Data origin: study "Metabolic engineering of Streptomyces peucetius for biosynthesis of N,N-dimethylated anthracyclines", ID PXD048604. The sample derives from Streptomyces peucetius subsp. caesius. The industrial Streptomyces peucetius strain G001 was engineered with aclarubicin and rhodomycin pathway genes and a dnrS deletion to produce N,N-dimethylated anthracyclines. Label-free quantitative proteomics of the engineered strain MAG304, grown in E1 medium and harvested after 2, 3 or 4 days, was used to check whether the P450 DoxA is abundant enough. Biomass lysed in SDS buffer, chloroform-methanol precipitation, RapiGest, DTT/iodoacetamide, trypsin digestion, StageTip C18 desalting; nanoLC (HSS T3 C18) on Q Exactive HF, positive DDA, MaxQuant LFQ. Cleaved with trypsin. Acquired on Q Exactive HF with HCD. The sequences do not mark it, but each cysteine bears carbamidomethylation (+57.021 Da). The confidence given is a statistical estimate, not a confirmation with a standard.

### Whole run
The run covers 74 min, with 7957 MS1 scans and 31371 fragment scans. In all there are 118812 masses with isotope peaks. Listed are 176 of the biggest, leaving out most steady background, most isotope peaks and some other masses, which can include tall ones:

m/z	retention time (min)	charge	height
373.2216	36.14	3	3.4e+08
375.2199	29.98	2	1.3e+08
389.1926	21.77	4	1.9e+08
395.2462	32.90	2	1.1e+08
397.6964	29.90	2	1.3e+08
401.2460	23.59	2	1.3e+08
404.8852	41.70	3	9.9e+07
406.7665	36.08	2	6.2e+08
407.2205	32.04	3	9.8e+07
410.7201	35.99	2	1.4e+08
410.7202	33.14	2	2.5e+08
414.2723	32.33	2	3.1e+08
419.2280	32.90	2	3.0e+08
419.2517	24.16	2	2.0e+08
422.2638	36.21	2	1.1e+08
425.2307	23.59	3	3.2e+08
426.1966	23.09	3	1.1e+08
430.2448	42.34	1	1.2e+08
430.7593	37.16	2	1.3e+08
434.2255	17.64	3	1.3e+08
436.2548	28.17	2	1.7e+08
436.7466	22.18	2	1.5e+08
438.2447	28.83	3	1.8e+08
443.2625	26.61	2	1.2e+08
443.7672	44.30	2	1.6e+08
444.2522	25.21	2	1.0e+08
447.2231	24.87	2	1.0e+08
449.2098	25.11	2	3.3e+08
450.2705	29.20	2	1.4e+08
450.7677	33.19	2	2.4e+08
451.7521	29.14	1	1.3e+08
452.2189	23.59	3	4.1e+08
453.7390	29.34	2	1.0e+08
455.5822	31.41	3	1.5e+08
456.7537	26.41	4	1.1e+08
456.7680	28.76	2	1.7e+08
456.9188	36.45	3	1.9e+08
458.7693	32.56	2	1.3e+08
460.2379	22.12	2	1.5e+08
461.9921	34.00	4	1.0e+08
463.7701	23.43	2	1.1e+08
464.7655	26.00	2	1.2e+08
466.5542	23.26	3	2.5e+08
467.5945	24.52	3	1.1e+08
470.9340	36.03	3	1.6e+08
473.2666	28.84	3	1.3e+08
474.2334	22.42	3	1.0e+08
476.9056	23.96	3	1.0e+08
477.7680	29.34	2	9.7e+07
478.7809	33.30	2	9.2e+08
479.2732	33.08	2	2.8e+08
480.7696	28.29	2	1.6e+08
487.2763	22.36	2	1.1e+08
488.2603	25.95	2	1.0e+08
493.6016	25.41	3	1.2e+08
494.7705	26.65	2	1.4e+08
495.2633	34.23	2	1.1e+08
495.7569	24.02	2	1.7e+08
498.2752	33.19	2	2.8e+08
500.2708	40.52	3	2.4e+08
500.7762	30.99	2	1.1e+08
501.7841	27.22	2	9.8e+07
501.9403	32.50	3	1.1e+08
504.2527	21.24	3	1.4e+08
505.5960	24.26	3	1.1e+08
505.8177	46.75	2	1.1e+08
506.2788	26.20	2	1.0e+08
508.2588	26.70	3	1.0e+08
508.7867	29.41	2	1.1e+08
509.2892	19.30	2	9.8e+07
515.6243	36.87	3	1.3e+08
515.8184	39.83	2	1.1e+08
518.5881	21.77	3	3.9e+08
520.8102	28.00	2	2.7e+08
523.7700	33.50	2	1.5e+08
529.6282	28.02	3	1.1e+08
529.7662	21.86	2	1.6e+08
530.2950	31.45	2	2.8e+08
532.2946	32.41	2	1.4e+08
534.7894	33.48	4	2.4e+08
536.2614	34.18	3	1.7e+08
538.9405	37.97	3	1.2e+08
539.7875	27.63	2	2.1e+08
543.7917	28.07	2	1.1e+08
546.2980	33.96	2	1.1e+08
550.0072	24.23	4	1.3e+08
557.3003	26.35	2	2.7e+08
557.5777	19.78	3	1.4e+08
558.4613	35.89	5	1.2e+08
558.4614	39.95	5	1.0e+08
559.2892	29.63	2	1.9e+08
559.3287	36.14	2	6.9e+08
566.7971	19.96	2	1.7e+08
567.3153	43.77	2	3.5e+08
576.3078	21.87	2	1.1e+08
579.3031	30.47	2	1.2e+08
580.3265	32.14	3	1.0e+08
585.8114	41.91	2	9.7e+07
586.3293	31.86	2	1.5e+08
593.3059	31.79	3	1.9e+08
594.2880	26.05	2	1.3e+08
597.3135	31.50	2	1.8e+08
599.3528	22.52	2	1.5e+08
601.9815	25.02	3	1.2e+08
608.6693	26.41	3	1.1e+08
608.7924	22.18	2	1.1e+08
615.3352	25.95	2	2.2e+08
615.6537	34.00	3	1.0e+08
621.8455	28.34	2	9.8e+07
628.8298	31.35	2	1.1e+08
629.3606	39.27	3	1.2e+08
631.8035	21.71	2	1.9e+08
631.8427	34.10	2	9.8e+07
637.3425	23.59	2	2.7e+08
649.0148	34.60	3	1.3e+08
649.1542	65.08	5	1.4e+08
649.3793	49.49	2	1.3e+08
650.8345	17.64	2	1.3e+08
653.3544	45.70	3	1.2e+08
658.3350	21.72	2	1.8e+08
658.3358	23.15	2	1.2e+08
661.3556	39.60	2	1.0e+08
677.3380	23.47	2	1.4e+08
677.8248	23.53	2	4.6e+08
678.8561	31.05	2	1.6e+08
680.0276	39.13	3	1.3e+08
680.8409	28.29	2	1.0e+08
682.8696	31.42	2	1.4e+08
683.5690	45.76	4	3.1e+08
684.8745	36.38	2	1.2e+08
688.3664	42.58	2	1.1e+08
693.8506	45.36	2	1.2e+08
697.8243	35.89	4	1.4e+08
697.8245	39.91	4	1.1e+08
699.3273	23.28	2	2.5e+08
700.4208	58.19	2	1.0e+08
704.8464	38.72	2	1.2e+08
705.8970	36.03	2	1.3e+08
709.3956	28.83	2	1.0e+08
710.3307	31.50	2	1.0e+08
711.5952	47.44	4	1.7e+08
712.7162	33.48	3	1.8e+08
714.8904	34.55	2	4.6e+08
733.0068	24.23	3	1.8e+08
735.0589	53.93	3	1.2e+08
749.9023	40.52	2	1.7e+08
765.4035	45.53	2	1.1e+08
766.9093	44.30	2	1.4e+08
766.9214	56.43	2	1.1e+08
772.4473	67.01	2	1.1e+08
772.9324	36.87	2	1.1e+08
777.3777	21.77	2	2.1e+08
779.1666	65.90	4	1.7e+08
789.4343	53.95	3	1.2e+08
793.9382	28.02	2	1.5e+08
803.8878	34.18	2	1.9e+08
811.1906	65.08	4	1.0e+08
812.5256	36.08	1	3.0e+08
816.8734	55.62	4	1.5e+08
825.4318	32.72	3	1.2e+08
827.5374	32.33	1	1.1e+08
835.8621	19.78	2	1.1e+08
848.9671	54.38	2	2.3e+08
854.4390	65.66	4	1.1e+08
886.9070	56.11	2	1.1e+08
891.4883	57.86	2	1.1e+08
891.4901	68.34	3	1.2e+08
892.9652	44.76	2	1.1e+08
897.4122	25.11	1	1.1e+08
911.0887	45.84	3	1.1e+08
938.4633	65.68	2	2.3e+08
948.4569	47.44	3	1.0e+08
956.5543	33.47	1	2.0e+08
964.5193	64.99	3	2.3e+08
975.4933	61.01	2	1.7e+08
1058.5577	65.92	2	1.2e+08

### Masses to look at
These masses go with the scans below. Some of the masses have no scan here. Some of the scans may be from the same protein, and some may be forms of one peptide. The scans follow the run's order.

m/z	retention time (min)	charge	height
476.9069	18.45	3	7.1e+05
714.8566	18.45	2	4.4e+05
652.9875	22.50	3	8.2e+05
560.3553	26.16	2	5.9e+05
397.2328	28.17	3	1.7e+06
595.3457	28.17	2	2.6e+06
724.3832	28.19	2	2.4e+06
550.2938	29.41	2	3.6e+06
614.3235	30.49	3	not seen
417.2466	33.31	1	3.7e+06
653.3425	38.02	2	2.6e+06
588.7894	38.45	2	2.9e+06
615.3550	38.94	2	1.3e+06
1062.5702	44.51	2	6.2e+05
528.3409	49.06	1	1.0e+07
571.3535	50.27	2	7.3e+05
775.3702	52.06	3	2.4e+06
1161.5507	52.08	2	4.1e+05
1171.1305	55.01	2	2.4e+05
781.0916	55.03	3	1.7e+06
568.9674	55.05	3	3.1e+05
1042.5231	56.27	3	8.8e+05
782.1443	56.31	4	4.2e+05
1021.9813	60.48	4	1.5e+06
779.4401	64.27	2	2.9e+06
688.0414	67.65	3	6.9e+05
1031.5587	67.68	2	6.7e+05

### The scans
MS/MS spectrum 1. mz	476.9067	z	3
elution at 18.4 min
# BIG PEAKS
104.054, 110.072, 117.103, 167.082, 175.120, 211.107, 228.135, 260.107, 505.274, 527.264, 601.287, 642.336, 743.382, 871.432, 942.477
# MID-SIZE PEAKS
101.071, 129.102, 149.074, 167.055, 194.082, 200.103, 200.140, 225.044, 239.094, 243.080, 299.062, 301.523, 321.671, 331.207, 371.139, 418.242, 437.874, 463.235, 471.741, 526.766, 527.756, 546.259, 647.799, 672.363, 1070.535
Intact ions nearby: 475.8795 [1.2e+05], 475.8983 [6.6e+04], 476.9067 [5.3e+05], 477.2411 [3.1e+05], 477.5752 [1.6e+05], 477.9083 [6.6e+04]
Best match: VQMQAQTHSSGVR (high, 99%)
Protein: AIM24 family protein (OGH68_24300, A0ABY6IEC9)
Peak annotations: y1 +R = 175.120, y3 +GV = 331.207, y4 +S = 418.242, y5 +S = 505.274, y6 +H = 642.336, y6 2+ = 321.671, y7 +T = 743.382, y8 +Q = 871.432, y9 +A = 942.477, y9 2+ = 471.741, y10 +Q = 1070.535, y11 2+ +M = 601.287, b2 +VQ = 228.135, y9-NH3 2+ = 463.235, y10-H2O 2+ = 526.766, y10-NH3 2+ = 527.264, b2-NH3 = 211.107, a2 = 200.140, int. QA = 200.103, int. QM = 260.107, immonium Q = 101.071, immonium M = 104.054, immonium H = 110.072

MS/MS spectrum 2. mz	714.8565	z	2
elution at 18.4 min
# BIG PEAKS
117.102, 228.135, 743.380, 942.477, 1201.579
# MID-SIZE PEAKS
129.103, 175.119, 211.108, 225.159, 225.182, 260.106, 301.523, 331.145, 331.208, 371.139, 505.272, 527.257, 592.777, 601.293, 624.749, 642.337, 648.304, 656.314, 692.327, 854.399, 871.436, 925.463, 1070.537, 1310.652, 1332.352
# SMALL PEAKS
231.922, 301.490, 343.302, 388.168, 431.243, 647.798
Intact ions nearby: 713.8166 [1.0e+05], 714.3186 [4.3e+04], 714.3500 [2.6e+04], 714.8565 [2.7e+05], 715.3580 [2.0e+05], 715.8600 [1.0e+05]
The same neutral mass as scan 1, in a different charge state and at about the same time. The peaks in common include scan 1's y3, y5, y6, y7, y8, y9, y10 and y11 2+.
Best match: VQMQAQTHSSGVR (high, 99%)
Protein: AIM24 family protein (OGH68_24300, A0ABY6IEC9)
Peak annotations: y1 +R = 175.119, y3 +GV = 331.208, y5 +SS = 505.272, y6 +H = 642.337, y7 +T = 743.380, y8 +Q = 871.436, y9 +A = 942.477, y10 +Q = 1070.537, y11 +M = 1201.579, y11 2+ = 601.293, b2 +VQ = 228.135, y9-NH3 = 925.463, y10-NH3 2+ = 527.257, y11-NH3 2+ = 592.777, y12-H2O 2+ = 656.314, b2-NH3 = 211.108, int. QM = 260.106, int. MQA = 331.145, int. QMQ = 388.168

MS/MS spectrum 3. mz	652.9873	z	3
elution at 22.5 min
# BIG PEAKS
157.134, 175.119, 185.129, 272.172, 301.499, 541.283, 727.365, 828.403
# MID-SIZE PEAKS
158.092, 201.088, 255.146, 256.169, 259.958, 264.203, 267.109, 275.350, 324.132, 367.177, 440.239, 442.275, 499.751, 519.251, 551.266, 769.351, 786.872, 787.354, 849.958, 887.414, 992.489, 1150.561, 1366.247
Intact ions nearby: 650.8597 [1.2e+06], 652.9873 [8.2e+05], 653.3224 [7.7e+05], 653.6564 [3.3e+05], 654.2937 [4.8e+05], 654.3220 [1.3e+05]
Best match: LAAEGHEVANHTWTHQR (high, 99%)
Peak annotations: y1 +R = 175.119, y3 +HQ = 440.239, y4 +T = 541.283, y5 +W = 727.365, y6 +T = 828.403, y9 +ANH = 1150.561, y13 2+ = 786.872, b2 +LA = 185.129, b3 +A = 256.169, b10 = 992.489, y1-NH3 = 158.092, a2 = 157.134, int. AE = 201.088, int. HE = 267.109, int. EGH = 324.132

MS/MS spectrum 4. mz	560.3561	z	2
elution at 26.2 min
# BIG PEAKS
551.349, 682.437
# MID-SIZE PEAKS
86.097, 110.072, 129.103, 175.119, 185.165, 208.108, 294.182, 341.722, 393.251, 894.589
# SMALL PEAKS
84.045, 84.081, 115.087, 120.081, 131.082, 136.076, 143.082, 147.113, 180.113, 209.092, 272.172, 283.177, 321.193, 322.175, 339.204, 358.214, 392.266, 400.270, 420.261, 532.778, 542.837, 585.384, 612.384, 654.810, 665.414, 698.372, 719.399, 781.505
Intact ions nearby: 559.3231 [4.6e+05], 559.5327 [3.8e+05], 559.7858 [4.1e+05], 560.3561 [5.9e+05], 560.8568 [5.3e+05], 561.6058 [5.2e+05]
Best match: unassigned

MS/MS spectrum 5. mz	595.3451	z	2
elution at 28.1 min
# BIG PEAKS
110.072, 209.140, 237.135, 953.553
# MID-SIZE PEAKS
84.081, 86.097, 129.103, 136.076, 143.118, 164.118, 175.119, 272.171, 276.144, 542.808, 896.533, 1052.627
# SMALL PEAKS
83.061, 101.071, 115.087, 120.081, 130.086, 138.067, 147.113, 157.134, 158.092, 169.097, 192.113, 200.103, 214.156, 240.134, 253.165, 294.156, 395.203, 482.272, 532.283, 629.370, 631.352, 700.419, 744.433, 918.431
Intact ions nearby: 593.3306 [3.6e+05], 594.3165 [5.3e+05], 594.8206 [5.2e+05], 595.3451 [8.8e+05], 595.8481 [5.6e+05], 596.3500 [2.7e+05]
Best match: HVGPVAAQALAR (high, 99%)
Protein: DNA ligase (ligA, A0ABY6IFE1)
Peak annotations: y1 +R = 175.119, y6 = 629.370, y9 +PVA = 896.533, y10 +G = 953.553, y11 +V = 1052.627, b2 +HV = 237.135, b3 +G = 294.156, y1-NH3 = 158.092, b3-H2O = 276.144, a2 = 209.140, int. AQ = 200.103, immonium L/I = 86.097, immonium Q = 101.071, immonium H = 110.072

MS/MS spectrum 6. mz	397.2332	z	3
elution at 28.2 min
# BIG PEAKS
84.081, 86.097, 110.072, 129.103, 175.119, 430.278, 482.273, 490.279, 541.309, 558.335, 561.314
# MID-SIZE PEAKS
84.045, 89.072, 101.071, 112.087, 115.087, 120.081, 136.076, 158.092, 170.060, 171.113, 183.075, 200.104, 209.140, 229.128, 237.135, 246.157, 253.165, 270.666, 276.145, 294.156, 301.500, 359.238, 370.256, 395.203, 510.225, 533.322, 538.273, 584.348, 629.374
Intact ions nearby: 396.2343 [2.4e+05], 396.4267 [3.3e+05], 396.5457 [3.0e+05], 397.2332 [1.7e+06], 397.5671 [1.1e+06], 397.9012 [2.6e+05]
Same neutral mass as scan 5, at another charge and at about the same time. Shared peaks include that scan's b2, b3, y1 and y6.
Best match: HVGPVAAQALAR (high, 99%)
Protein: DNA ligase (ligA, A0ABY6IFE1)
Peak annotations: y1 +R = 175.119, y2 +A = 246.157, y3 +L = 359.238, y4 +A = 430.278, y5 +Q = 558.335, y6 +A = 629.374, b2 +HV = 237.135, b3 +G = 294.156, b5 +PV = 490.279, b6 +A = 561.314, y1-NH3 = 158.092, y2-NH3 = 229.128, y5-NH3 = 541.309, b3-H2O = 276.145, a2 = 209.140, a6 = 533.322, int. VA = 171.113, int. AQ = 200.104, immonium Q-NH3 = 84.045, immonium L/I = 86.097, immonium Q = 101.071, immonium H = 110.072, immonium R-NH3 = 112.087

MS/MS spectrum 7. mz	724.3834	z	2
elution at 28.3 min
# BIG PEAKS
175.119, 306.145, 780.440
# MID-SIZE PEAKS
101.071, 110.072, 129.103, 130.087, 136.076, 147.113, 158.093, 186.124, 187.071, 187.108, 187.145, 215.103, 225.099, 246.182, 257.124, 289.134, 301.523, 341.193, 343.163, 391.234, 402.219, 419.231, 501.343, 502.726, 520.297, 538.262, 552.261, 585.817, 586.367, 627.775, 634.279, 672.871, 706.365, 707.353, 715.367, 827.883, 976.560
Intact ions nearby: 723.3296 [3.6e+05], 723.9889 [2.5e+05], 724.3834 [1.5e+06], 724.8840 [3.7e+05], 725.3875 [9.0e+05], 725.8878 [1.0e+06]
Best match: HSVEHEIDGVVVK (high, 99%)
Protein: DNA ligase (ligA, A0ABY6IFE1)
Peak annotations: y1 +K = 147.113, y2 +V = 246.182, y5 +GVV = 501.343, b2 +HS = 225.099, b9 2+ = 502.726, b10 2+ +V = 552.261, y1-H2O = 129.103, y1-NH3 = 130.087, immonium H = 110.072

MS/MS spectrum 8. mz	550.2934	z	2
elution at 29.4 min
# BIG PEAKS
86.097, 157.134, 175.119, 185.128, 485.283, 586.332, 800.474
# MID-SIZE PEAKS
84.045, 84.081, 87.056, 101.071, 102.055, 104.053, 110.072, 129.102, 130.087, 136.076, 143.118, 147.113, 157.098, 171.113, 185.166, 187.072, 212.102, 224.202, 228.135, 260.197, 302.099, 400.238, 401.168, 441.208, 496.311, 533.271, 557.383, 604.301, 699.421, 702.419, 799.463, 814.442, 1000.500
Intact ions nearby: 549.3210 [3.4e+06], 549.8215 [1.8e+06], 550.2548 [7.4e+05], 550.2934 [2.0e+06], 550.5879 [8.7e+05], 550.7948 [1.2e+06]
Best match: VGEDITPNVR (high, 99%)
Protein: DNA ligase (ligA, A0ABY6IFE1)
Peak annotations: y1 +R = 175.119, y4 +PNV = 485.283, y5 +T = 586.332, y6 +I = 699.421, y7 +D = 814.442, y9 +GE = 1000.500, b2 +VG = 157.098, b4 +ED = 401.168, a2 = 129.102, int. GED = 302.099, immonium E-H2O = 84.045, immonium L/I = 86.097, immonium N = 87.056, immonium E = 102.055

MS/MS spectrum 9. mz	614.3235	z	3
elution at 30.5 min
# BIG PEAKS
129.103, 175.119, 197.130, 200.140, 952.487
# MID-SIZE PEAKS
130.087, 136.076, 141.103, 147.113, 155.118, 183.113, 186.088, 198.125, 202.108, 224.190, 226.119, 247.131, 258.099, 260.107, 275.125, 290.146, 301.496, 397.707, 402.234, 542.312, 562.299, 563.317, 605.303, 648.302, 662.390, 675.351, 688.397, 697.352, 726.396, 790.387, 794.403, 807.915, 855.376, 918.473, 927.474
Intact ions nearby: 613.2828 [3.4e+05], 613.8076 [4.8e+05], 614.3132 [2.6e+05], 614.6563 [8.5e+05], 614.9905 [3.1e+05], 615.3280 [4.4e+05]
Best match: KTSFVVVGDNPGSKYDK (fairly high, 85%); else none of these (very low, 15%)
Protein: DNA ligase (ligA, A0ABY6IFE1)
Peak annotations: y1 +K = 147.113, y6 = 697.352, y7 +P = 794.403, y7 2+ = 397.707, b5 = 563.317, b6 +V = 662.390, y1-H2O = 129.103, y1-NH3 = 130.087, immonium Y = 136.076

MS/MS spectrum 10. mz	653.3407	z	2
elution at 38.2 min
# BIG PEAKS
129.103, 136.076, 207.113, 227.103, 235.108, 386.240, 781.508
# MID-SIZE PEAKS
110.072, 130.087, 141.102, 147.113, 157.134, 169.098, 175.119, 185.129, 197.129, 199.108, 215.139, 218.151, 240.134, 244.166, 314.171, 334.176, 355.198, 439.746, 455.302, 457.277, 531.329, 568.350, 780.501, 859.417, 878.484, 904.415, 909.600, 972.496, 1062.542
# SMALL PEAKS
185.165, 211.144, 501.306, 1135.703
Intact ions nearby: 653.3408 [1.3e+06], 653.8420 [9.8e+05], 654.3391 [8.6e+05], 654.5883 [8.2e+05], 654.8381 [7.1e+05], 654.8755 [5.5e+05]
Best match: AYVLDQDSGLPK (high, 99%)
Protein: DNA ligase (ligA, A0ABY6IFE1)
Peak annotations: y1 +K = 147.113, y2 +P = 244.166, y5 +SGL = 501.306, y8 +DQD = 859.417, y9 +L = 972.496, b2 +AY = 235.108, b3 +V = 334.176, y1-H2O = 129.103, y1-NH3 = 130.087, a2 = 207.113, int. SGLP = 355.198, immonium Y = 136.076

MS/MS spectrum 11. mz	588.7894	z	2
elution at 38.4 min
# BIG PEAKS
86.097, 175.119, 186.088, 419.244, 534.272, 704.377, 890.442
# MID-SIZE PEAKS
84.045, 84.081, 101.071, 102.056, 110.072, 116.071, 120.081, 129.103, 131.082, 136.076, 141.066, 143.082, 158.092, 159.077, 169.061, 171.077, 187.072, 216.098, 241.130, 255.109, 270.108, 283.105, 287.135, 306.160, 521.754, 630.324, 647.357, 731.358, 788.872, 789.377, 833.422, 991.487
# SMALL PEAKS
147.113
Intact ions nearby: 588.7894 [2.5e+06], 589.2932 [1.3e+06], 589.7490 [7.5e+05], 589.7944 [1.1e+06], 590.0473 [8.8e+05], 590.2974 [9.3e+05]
Best match: ANTGEGLDLMR (high, 99%)
Protein: AIM24 family protein (OGH68_24300, A0ABY6IEC9)
Peak annotations: y1 +R = 175.119, y2 +M = 306.160, y3 +L = 419.244, y4 +D = 534.272, y5 +L = 647.357, y6 +G = 704.377, y7 +E = 833.422, y8 +G = 890.442, y9 +T = 991.487, b2 +AN = 186.088, b3 +T = 287.135, y5-NH3 = 630.324, b2-NH3 = 169.061, b3-NH3 = 270.108, a2 = 158.092, int. TG-CO = 131.082, int. TG-H2O = 141.066, int. TG = 159.077, int. GE = 187.072, int. NT = 216.098, immonium E-H2O = 84.045, immonium L/I = 86.097, immonium E = 102.056

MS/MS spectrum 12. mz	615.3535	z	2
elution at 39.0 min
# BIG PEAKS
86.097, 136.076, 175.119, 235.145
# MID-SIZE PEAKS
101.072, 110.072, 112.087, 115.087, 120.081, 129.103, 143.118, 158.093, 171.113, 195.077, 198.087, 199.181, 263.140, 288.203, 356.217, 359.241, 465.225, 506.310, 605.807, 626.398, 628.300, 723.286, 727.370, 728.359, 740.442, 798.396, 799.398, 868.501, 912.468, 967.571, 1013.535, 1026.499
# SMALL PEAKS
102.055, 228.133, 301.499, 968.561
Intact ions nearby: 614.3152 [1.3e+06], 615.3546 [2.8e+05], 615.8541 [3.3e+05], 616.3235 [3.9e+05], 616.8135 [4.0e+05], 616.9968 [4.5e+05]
Best match: YVVQNPQLLR (high, 99%)
Protein: AIM24 family protein (OGH68_24300, A0ABY6IEC9)
Peak annotations: y1 +R = 175.119, y2 +L = 288.203, y5 +PQL = 626.398, y6 +N = 740.442, y7 +Q = 868.501, y8 +V = 967.571, b2 +YV = 263.140, y1-NH3 = 158.093, a2 = 235.145, int. VQ = 228.133, immonium L/I = 86.097, immonium Q = 101.072, immonium R-NH3 = 112.087, immonium Y = 136.076

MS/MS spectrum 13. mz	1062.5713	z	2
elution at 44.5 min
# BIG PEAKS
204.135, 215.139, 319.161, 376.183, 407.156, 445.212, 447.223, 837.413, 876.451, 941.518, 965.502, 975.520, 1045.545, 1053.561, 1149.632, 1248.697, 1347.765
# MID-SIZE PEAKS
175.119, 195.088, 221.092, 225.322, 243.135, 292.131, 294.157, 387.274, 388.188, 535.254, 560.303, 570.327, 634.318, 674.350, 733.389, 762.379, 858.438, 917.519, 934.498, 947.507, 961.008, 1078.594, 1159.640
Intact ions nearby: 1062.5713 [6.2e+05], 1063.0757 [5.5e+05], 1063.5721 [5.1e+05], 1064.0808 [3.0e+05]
Best match: none found

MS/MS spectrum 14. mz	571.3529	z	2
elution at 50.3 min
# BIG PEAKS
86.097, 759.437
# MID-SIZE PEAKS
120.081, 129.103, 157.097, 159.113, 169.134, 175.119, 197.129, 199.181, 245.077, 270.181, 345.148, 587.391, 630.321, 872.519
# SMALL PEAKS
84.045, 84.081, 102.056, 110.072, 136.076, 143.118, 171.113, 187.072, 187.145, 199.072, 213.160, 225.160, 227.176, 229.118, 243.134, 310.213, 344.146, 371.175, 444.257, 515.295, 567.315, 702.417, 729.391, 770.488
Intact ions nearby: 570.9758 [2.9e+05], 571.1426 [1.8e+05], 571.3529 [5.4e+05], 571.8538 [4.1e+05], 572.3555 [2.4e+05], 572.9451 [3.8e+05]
Best match: GVLIGDTVVLR (high, 99%)
Protein: DNA ligase (ligA, A0ABY6IFE1)
Peak annotations: y1 +R = 175.119, y5 = 587.391, y6 +D = 702.417, y7 +G = 759.437, y8 +I = 872.519, b2 +GV = 157.097, b3 +L = 270.181, a2 = 129.103, int. IG-CO = 143.118, int. IG = 171.113, int. LI-CO = 199.181, int. VL = 213.160, int. LI = 227.176, immonium L/I = 86.097

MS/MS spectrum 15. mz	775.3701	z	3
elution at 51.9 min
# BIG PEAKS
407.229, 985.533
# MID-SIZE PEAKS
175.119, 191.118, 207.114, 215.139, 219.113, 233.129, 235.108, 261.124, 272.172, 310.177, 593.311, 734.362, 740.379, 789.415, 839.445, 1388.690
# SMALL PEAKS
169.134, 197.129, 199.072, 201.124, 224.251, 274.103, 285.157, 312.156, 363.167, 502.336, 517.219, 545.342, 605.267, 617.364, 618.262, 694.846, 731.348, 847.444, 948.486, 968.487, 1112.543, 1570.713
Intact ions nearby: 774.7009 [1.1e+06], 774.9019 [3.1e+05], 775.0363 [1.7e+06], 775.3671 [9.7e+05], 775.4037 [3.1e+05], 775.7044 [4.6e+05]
Best match: FAQGPNHTLEDGSEVFWPYK via the M+2 peak (fairly high, 85%); else none of these (very low, 15%)
Peak annotations: y2 +YK = 310.177, y3 +P = 407.229, y4 +W = 593.311, y5 +F = 740.379, y6 +V = 839.445, y7 +E = 968.487, y9 +GS = 1112.543, b2 +FA = 219.113, a2 = 191.118, int. TL-H2O = 197.129, int. TL = 215.139, int. PY-CO = 233.129, int. PY = 261.124, int. GSE = 274.103

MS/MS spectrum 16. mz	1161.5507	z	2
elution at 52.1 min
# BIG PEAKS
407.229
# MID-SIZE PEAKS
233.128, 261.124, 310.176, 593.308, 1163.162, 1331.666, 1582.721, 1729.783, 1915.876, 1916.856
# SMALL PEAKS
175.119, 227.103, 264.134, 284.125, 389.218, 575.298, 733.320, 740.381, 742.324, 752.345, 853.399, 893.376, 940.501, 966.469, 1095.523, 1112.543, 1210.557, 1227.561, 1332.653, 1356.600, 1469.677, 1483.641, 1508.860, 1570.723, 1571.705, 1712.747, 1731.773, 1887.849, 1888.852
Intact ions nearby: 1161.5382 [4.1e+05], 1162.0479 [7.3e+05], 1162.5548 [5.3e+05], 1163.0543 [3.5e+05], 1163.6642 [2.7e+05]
Best match: FAQGPNHTLEDGSEVFWPYK (high, 99%)
Peak annotations: y2 +YK = 310.176, y3 +P = 407.229, y4 +W = 593.308, y5 +F = 740.381, y9 = 1112.543, y10 +D = 1227.561, y11 +E = 1356.600, y12 +L = 1469.677, y13 +T = 1570.723, b7 = 752.345, b8 +T = 853.399, b9 +L = 966.469, b10 +E = 1095.523, b11 +D = 1210.557, b14 +GSE = 1483.641, b14 2+ = 742.324, b15 +V = 1582.721, b16 +F = 1729.783, b17 +W = 1915.876, y3-H2O = 389.218, y4-H2O = 575.298, b14-H2O 2+ = 733.320, b16-NH3 = 1712.747, int. PY-CO = 233.128, int. PY = 261.124

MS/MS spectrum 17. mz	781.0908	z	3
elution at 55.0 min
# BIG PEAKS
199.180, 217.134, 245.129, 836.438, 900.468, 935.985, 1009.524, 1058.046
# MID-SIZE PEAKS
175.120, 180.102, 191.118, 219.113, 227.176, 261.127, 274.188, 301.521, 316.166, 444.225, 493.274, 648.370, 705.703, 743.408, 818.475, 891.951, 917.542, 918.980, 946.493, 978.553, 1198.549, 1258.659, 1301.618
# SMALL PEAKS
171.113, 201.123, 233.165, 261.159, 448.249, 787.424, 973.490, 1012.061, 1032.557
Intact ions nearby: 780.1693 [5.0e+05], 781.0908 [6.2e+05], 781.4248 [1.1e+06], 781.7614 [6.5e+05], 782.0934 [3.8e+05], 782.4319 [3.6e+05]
Best match: LLPFAQGEARPEDVGLSLATTR (high, 99%)
Peak annotations: y1 +R = 175.120, y4 +ATT = 448.249, y6 +SL = 648.370, y8 +GL = 818.475, y9 +V = 917.542, y12 +PED = 1258.659, y14 2+ +AR = 743.408, y16 2+ +GE = 836.438, y17 2+ +Q = 900.468, y18 2+ +A = 935.985, y19 2+ +F = 1009.524, y20 2+ +P = 1058.046, y20 3+ = 705.703, b2 +LL = 227.176, y17-NH3 2+ = 891.951, a2 = 199.180, int. GL = 171.113, int. FA-CO = 191.118, int. LS = 201.123, int. PF-CO = 217.134, int. FA = 219.113, int. PF = 245.129, int. PFA = 316.166, int. PFAQ = 444.225

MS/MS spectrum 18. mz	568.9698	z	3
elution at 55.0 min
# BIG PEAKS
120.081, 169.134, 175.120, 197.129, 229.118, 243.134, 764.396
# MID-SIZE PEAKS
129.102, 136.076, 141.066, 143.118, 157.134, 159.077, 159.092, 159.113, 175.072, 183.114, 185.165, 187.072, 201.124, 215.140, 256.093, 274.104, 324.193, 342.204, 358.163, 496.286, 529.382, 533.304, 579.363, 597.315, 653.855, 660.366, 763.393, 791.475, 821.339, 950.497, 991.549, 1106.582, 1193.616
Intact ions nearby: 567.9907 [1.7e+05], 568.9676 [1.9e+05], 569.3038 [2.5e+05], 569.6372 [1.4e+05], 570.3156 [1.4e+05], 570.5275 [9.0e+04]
Best match: DSPVISDAEFDKLLR (fairly high, 90%)
Protein: DNA ligase (ligA, A0ABY6IFE1)
Peak annotations: y1 +R = 175.120, y4 +KLL = 529.382, y6 +FD = 791.475, y8 +AE = 991.549, y8 2+ = 496.286, y9 +D = 1106.582, y10 +S = 1193.616, y10 2+ = 597.315, y11 2+ +I = 653.855, a2 = 175.072, int. SDA-H2O = 256.093, int. SDA = 274.104, immonium F = 120.081

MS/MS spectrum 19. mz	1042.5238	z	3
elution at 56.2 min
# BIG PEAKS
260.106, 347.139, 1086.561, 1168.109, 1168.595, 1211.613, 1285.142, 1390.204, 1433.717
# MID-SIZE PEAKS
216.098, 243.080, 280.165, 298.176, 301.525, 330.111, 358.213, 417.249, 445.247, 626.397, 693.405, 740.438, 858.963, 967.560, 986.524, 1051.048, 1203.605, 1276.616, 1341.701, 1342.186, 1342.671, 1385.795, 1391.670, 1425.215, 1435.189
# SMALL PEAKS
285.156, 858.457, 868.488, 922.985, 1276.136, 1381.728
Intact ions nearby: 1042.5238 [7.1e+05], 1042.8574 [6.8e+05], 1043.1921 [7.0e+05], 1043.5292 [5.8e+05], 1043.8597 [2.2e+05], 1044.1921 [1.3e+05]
Relative to scan 12, the neutral mass is about 1895.86 Da heavier. Shared peaks include that scan's y5, y6, y7 and y8.
Best match: MQSPLFSYAEQQSQDRYVVQNPQLLR (high, 99%)
Protein: AIM24 family protein (OGH68_24300, A0ABY6IEC9)
Peak annotations: y5 = 626.397, y6 +N = 740.438, y7 +Q = 868.488, y8 +V = 967.560, y11 +RYV = 1385.795, y11 2+ = 693.405, y14 2+ +SQD = 858.457, y16 2+ +QQ = 986.524, y17 2+ +E = 1051.048, y18 2+ +A = 1086.561, y19 2+ +Y = 1168.109, y20 2+ +S = 1211.613, y21 2+ +F = 1285.142, y22 2+ +L = 1341.701, y23 2+ +P = 1390.204, y24 2+ +S = 1433.717, b2 +MQ = 260.106, b3 +S = 347.139, y21-H2O 2+ = 1276.136, y21-NH3 2+ = 1276.616, y24-NH3 2+ = 1425.215, b2-NH3 = 243.080, b3-NH3 = 330.111, int. QS = 216.098, int. SPL-H2O = 280.165, int. SPL = 298.176, int. PLF = 358.213, int. SPLF = 445.247, y14 2+ iso1 = 858.963

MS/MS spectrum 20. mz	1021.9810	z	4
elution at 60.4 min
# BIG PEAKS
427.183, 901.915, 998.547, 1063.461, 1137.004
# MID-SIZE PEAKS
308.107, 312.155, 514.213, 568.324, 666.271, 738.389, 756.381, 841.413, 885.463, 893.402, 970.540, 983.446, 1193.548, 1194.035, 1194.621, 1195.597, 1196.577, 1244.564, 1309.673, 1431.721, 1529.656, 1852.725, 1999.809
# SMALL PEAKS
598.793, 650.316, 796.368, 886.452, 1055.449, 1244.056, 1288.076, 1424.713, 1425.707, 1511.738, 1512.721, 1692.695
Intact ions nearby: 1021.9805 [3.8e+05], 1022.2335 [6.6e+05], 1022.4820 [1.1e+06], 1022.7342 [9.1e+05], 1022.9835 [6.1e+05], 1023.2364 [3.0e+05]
Best match: FIGIHPYGLPVDDSSTIFCYPNYENPANTCRPDVR (fairly high, 90%)
Peak annotations: y11 2+ = 650.316, y13 2+ +YE = 796.368, y15 2+ +PN = 901.915, y16 2+ +Y = 983.446, y17 2+ +C = 1063.461, y18 2+ +F = 1137.004, y19 2+ +I = 1193.548, y20 2+ +T = 1244.056, b5 = 568.324, b8 +PYG = 885.463, b9 +L = 998.547, b13 = 1424.713, b14 +S = 1511.738, b14 2+ = 756.381, y15-NH3 2+ = 893.402, b16-H2O 2+ = 841.413, int. FC = 308.107, int. PVD = 312.155, int. PVDD = 427.183, int. PVDDS = 514.213, y20 2+ iso1 = 1244.564, b13 iso1 = 1425.707

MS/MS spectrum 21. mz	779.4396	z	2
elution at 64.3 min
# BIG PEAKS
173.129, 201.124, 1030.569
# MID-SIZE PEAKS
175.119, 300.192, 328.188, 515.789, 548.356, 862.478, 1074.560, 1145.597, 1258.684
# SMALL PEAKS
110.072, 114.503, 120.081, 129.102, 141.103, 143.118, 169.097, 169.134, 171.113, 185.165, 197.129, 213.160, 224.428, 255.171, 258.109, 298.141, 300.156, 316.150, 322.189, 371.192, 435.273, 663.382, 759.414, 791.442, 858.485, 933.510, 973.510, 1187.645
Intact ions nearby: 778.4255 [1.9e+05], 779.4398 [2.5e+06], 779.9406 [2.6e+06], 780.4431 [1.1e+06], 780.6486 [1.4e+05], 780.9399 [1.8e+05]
Best match: SLVLDPAAQDLLFR (high, 99%)
Protein: Malonic semialdehyde reductase (OGH68_23685, A0ABY6IAY8)
Peak annotations: y1 +R = 175.119, y2 +F = 322.189, y3 +L = 435.273, y4 +L = 548.356, y5 +D = 663.382, y6 +Q = 791.442, y7 +A = 862.478, y8 +A = 933.510, y9 +P = 1030.569, y9 2+ = 515.789, y10 +D = 1145.597, y11 +L = 1258.684, b2 +SL = 201.124, b3 +V = 300.192, a2 = 173.129, int. PA-CO = 141.103, int. PA = 169.097, int. LV-CO = 185.165, int. LV = 213.160, int. VLD = 328.188, immonium F = 120.081

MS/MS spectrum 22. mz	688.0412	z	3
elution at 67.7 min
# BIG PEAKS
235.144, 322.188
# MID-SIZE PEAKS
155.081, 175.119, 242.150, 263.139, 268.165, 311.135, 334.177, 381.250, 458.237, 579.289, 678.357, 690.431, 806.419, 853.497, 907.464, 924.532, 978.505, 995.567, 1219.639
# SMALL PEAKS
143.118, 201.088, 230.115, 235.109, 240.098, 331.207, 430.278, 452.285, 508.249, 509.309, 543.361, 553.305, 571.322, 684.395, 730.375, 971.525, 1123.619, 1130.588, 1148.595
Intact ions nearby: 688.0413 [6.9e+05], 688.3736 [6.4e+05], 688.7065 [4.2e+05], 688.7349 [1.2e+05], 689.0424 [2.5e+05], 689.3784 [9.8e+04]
Best match: EQAAGLNAALQAAYFIVGVR (fairly high, 90%)
Protein: Malonic semialdehyde reductase (OGH68_23685, A0ABY6IAY8)
Peak annotations: y1 +R = 175.119, y3 +GV = 331.207, y4 +V = 430.278, y5 +I = 543.361, y6 +F = 690.431, y7 +Y = 853.497, y8 +A = 924.532, y9 +A = 995.567, y10 +Q = 1123.619, b2-H2O = 240.098, b3-H2O = 311.135, a2 = 230.115, int. AGL = 242.150

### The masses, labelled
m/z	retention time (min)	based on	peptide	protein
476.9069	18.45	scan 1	VQMQAQTHSSGVR	AIM24 family protein (A0ABY6IEC9)
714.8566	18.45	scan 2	VQMQAQTHSSGVR	AIM24 family protein (A0ABY6IEC9)
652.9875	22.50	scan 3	LAAEGHEVANHTWTHQR	-
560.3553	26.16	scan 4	unassigned	-
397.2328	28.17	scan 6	HVGPVAAQALAR	ligA
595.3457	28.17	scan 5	HVGPVAAQALAR	ligA
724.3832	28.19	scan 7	HSVEHEIDGVVVK	ligA
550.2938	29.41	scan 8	VGEDITPNVR	ligA
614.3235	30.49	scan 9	KTSFVVVGDNPGSKYDK	ligA
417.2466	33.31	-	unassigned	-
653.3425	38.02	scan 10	AYVLDQDSGLPK	ligA
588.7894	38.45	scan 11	ANTGEGLDLMR	AIM24 family protein (A0ABY6IEC9)
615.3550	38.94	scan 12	YVVQNPQLLR	AIM24 family protein (A0ABY6IEC9)
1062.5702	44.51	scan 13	unassigned	-
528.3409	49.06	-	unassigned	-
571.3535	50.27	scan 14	GVLIGDTVVLR	ligA
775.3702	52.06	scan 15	FAQGPNHTLEDGSEVFWPYK via the M+2 peak	-
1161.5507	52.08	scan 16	FAQGPNHTLEDGSEVFWPYK	-
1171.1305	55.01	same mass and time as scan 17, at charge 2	LLPFAQGEARPEDVGLSLATTR	-
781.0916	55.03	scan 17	LLPFAQGEARPEDVGLSLATTR	-
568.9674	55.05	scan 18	DSPVISDAEFDKLLR	ligA
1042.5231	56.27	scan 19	MQSPLFSYAEQQSQDRYVVQNPQLLR	AIM24 family protein (A0ABY6IEC9)
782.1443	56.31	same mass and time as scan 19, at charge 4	MQSPLFSYAEQQSQDRYVVQNPQLLR	AIM24 family protein (A0ABY6IEC9)
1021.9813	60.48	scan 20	FIGIHPYGLPVDDSSTIFCYPNYENPANTCRPDVR	-
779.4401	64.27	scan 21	SLVLDPAAQDLLFR	Malonic semialdehyde reductase (A0ABY6IAY8)
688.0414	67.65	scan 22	EQAAGLNAALQAAYFIVGVR	Malonic semialdehyde reductase (A0ABY6IAY8)
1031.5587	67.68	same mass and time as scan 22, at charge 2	EQAAGLNAALQAAYFIVGVR	Malonic semialdehyde reductase (A0ABY6IAY8)

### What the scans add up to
- Scans 1, 2, 11, 12 and 19: 4 peptides of AIM24 family protein (OGH68_24300, A0ABY6IEC9). These scans cover residues 1-26, 65-75 and 179-191 of its 251 residues.
- Scans 5, 6, 7, 8, 9, 10, 14 and 18: 7 peptides of DNA ligase (ligA, A0ABY6IFE1). These scans cover residues 35-49, 149-158, 285-297, 375-385, 500-511, 562-573 and 676-692 of its 726 residues.
- Scans 21 and 22: 2 peptides of Malonic semialdehyde reductase (OGH68_23685, A0ABY6IAY8). These scans cover residues 2-15 and 119-138 of its 196 residues.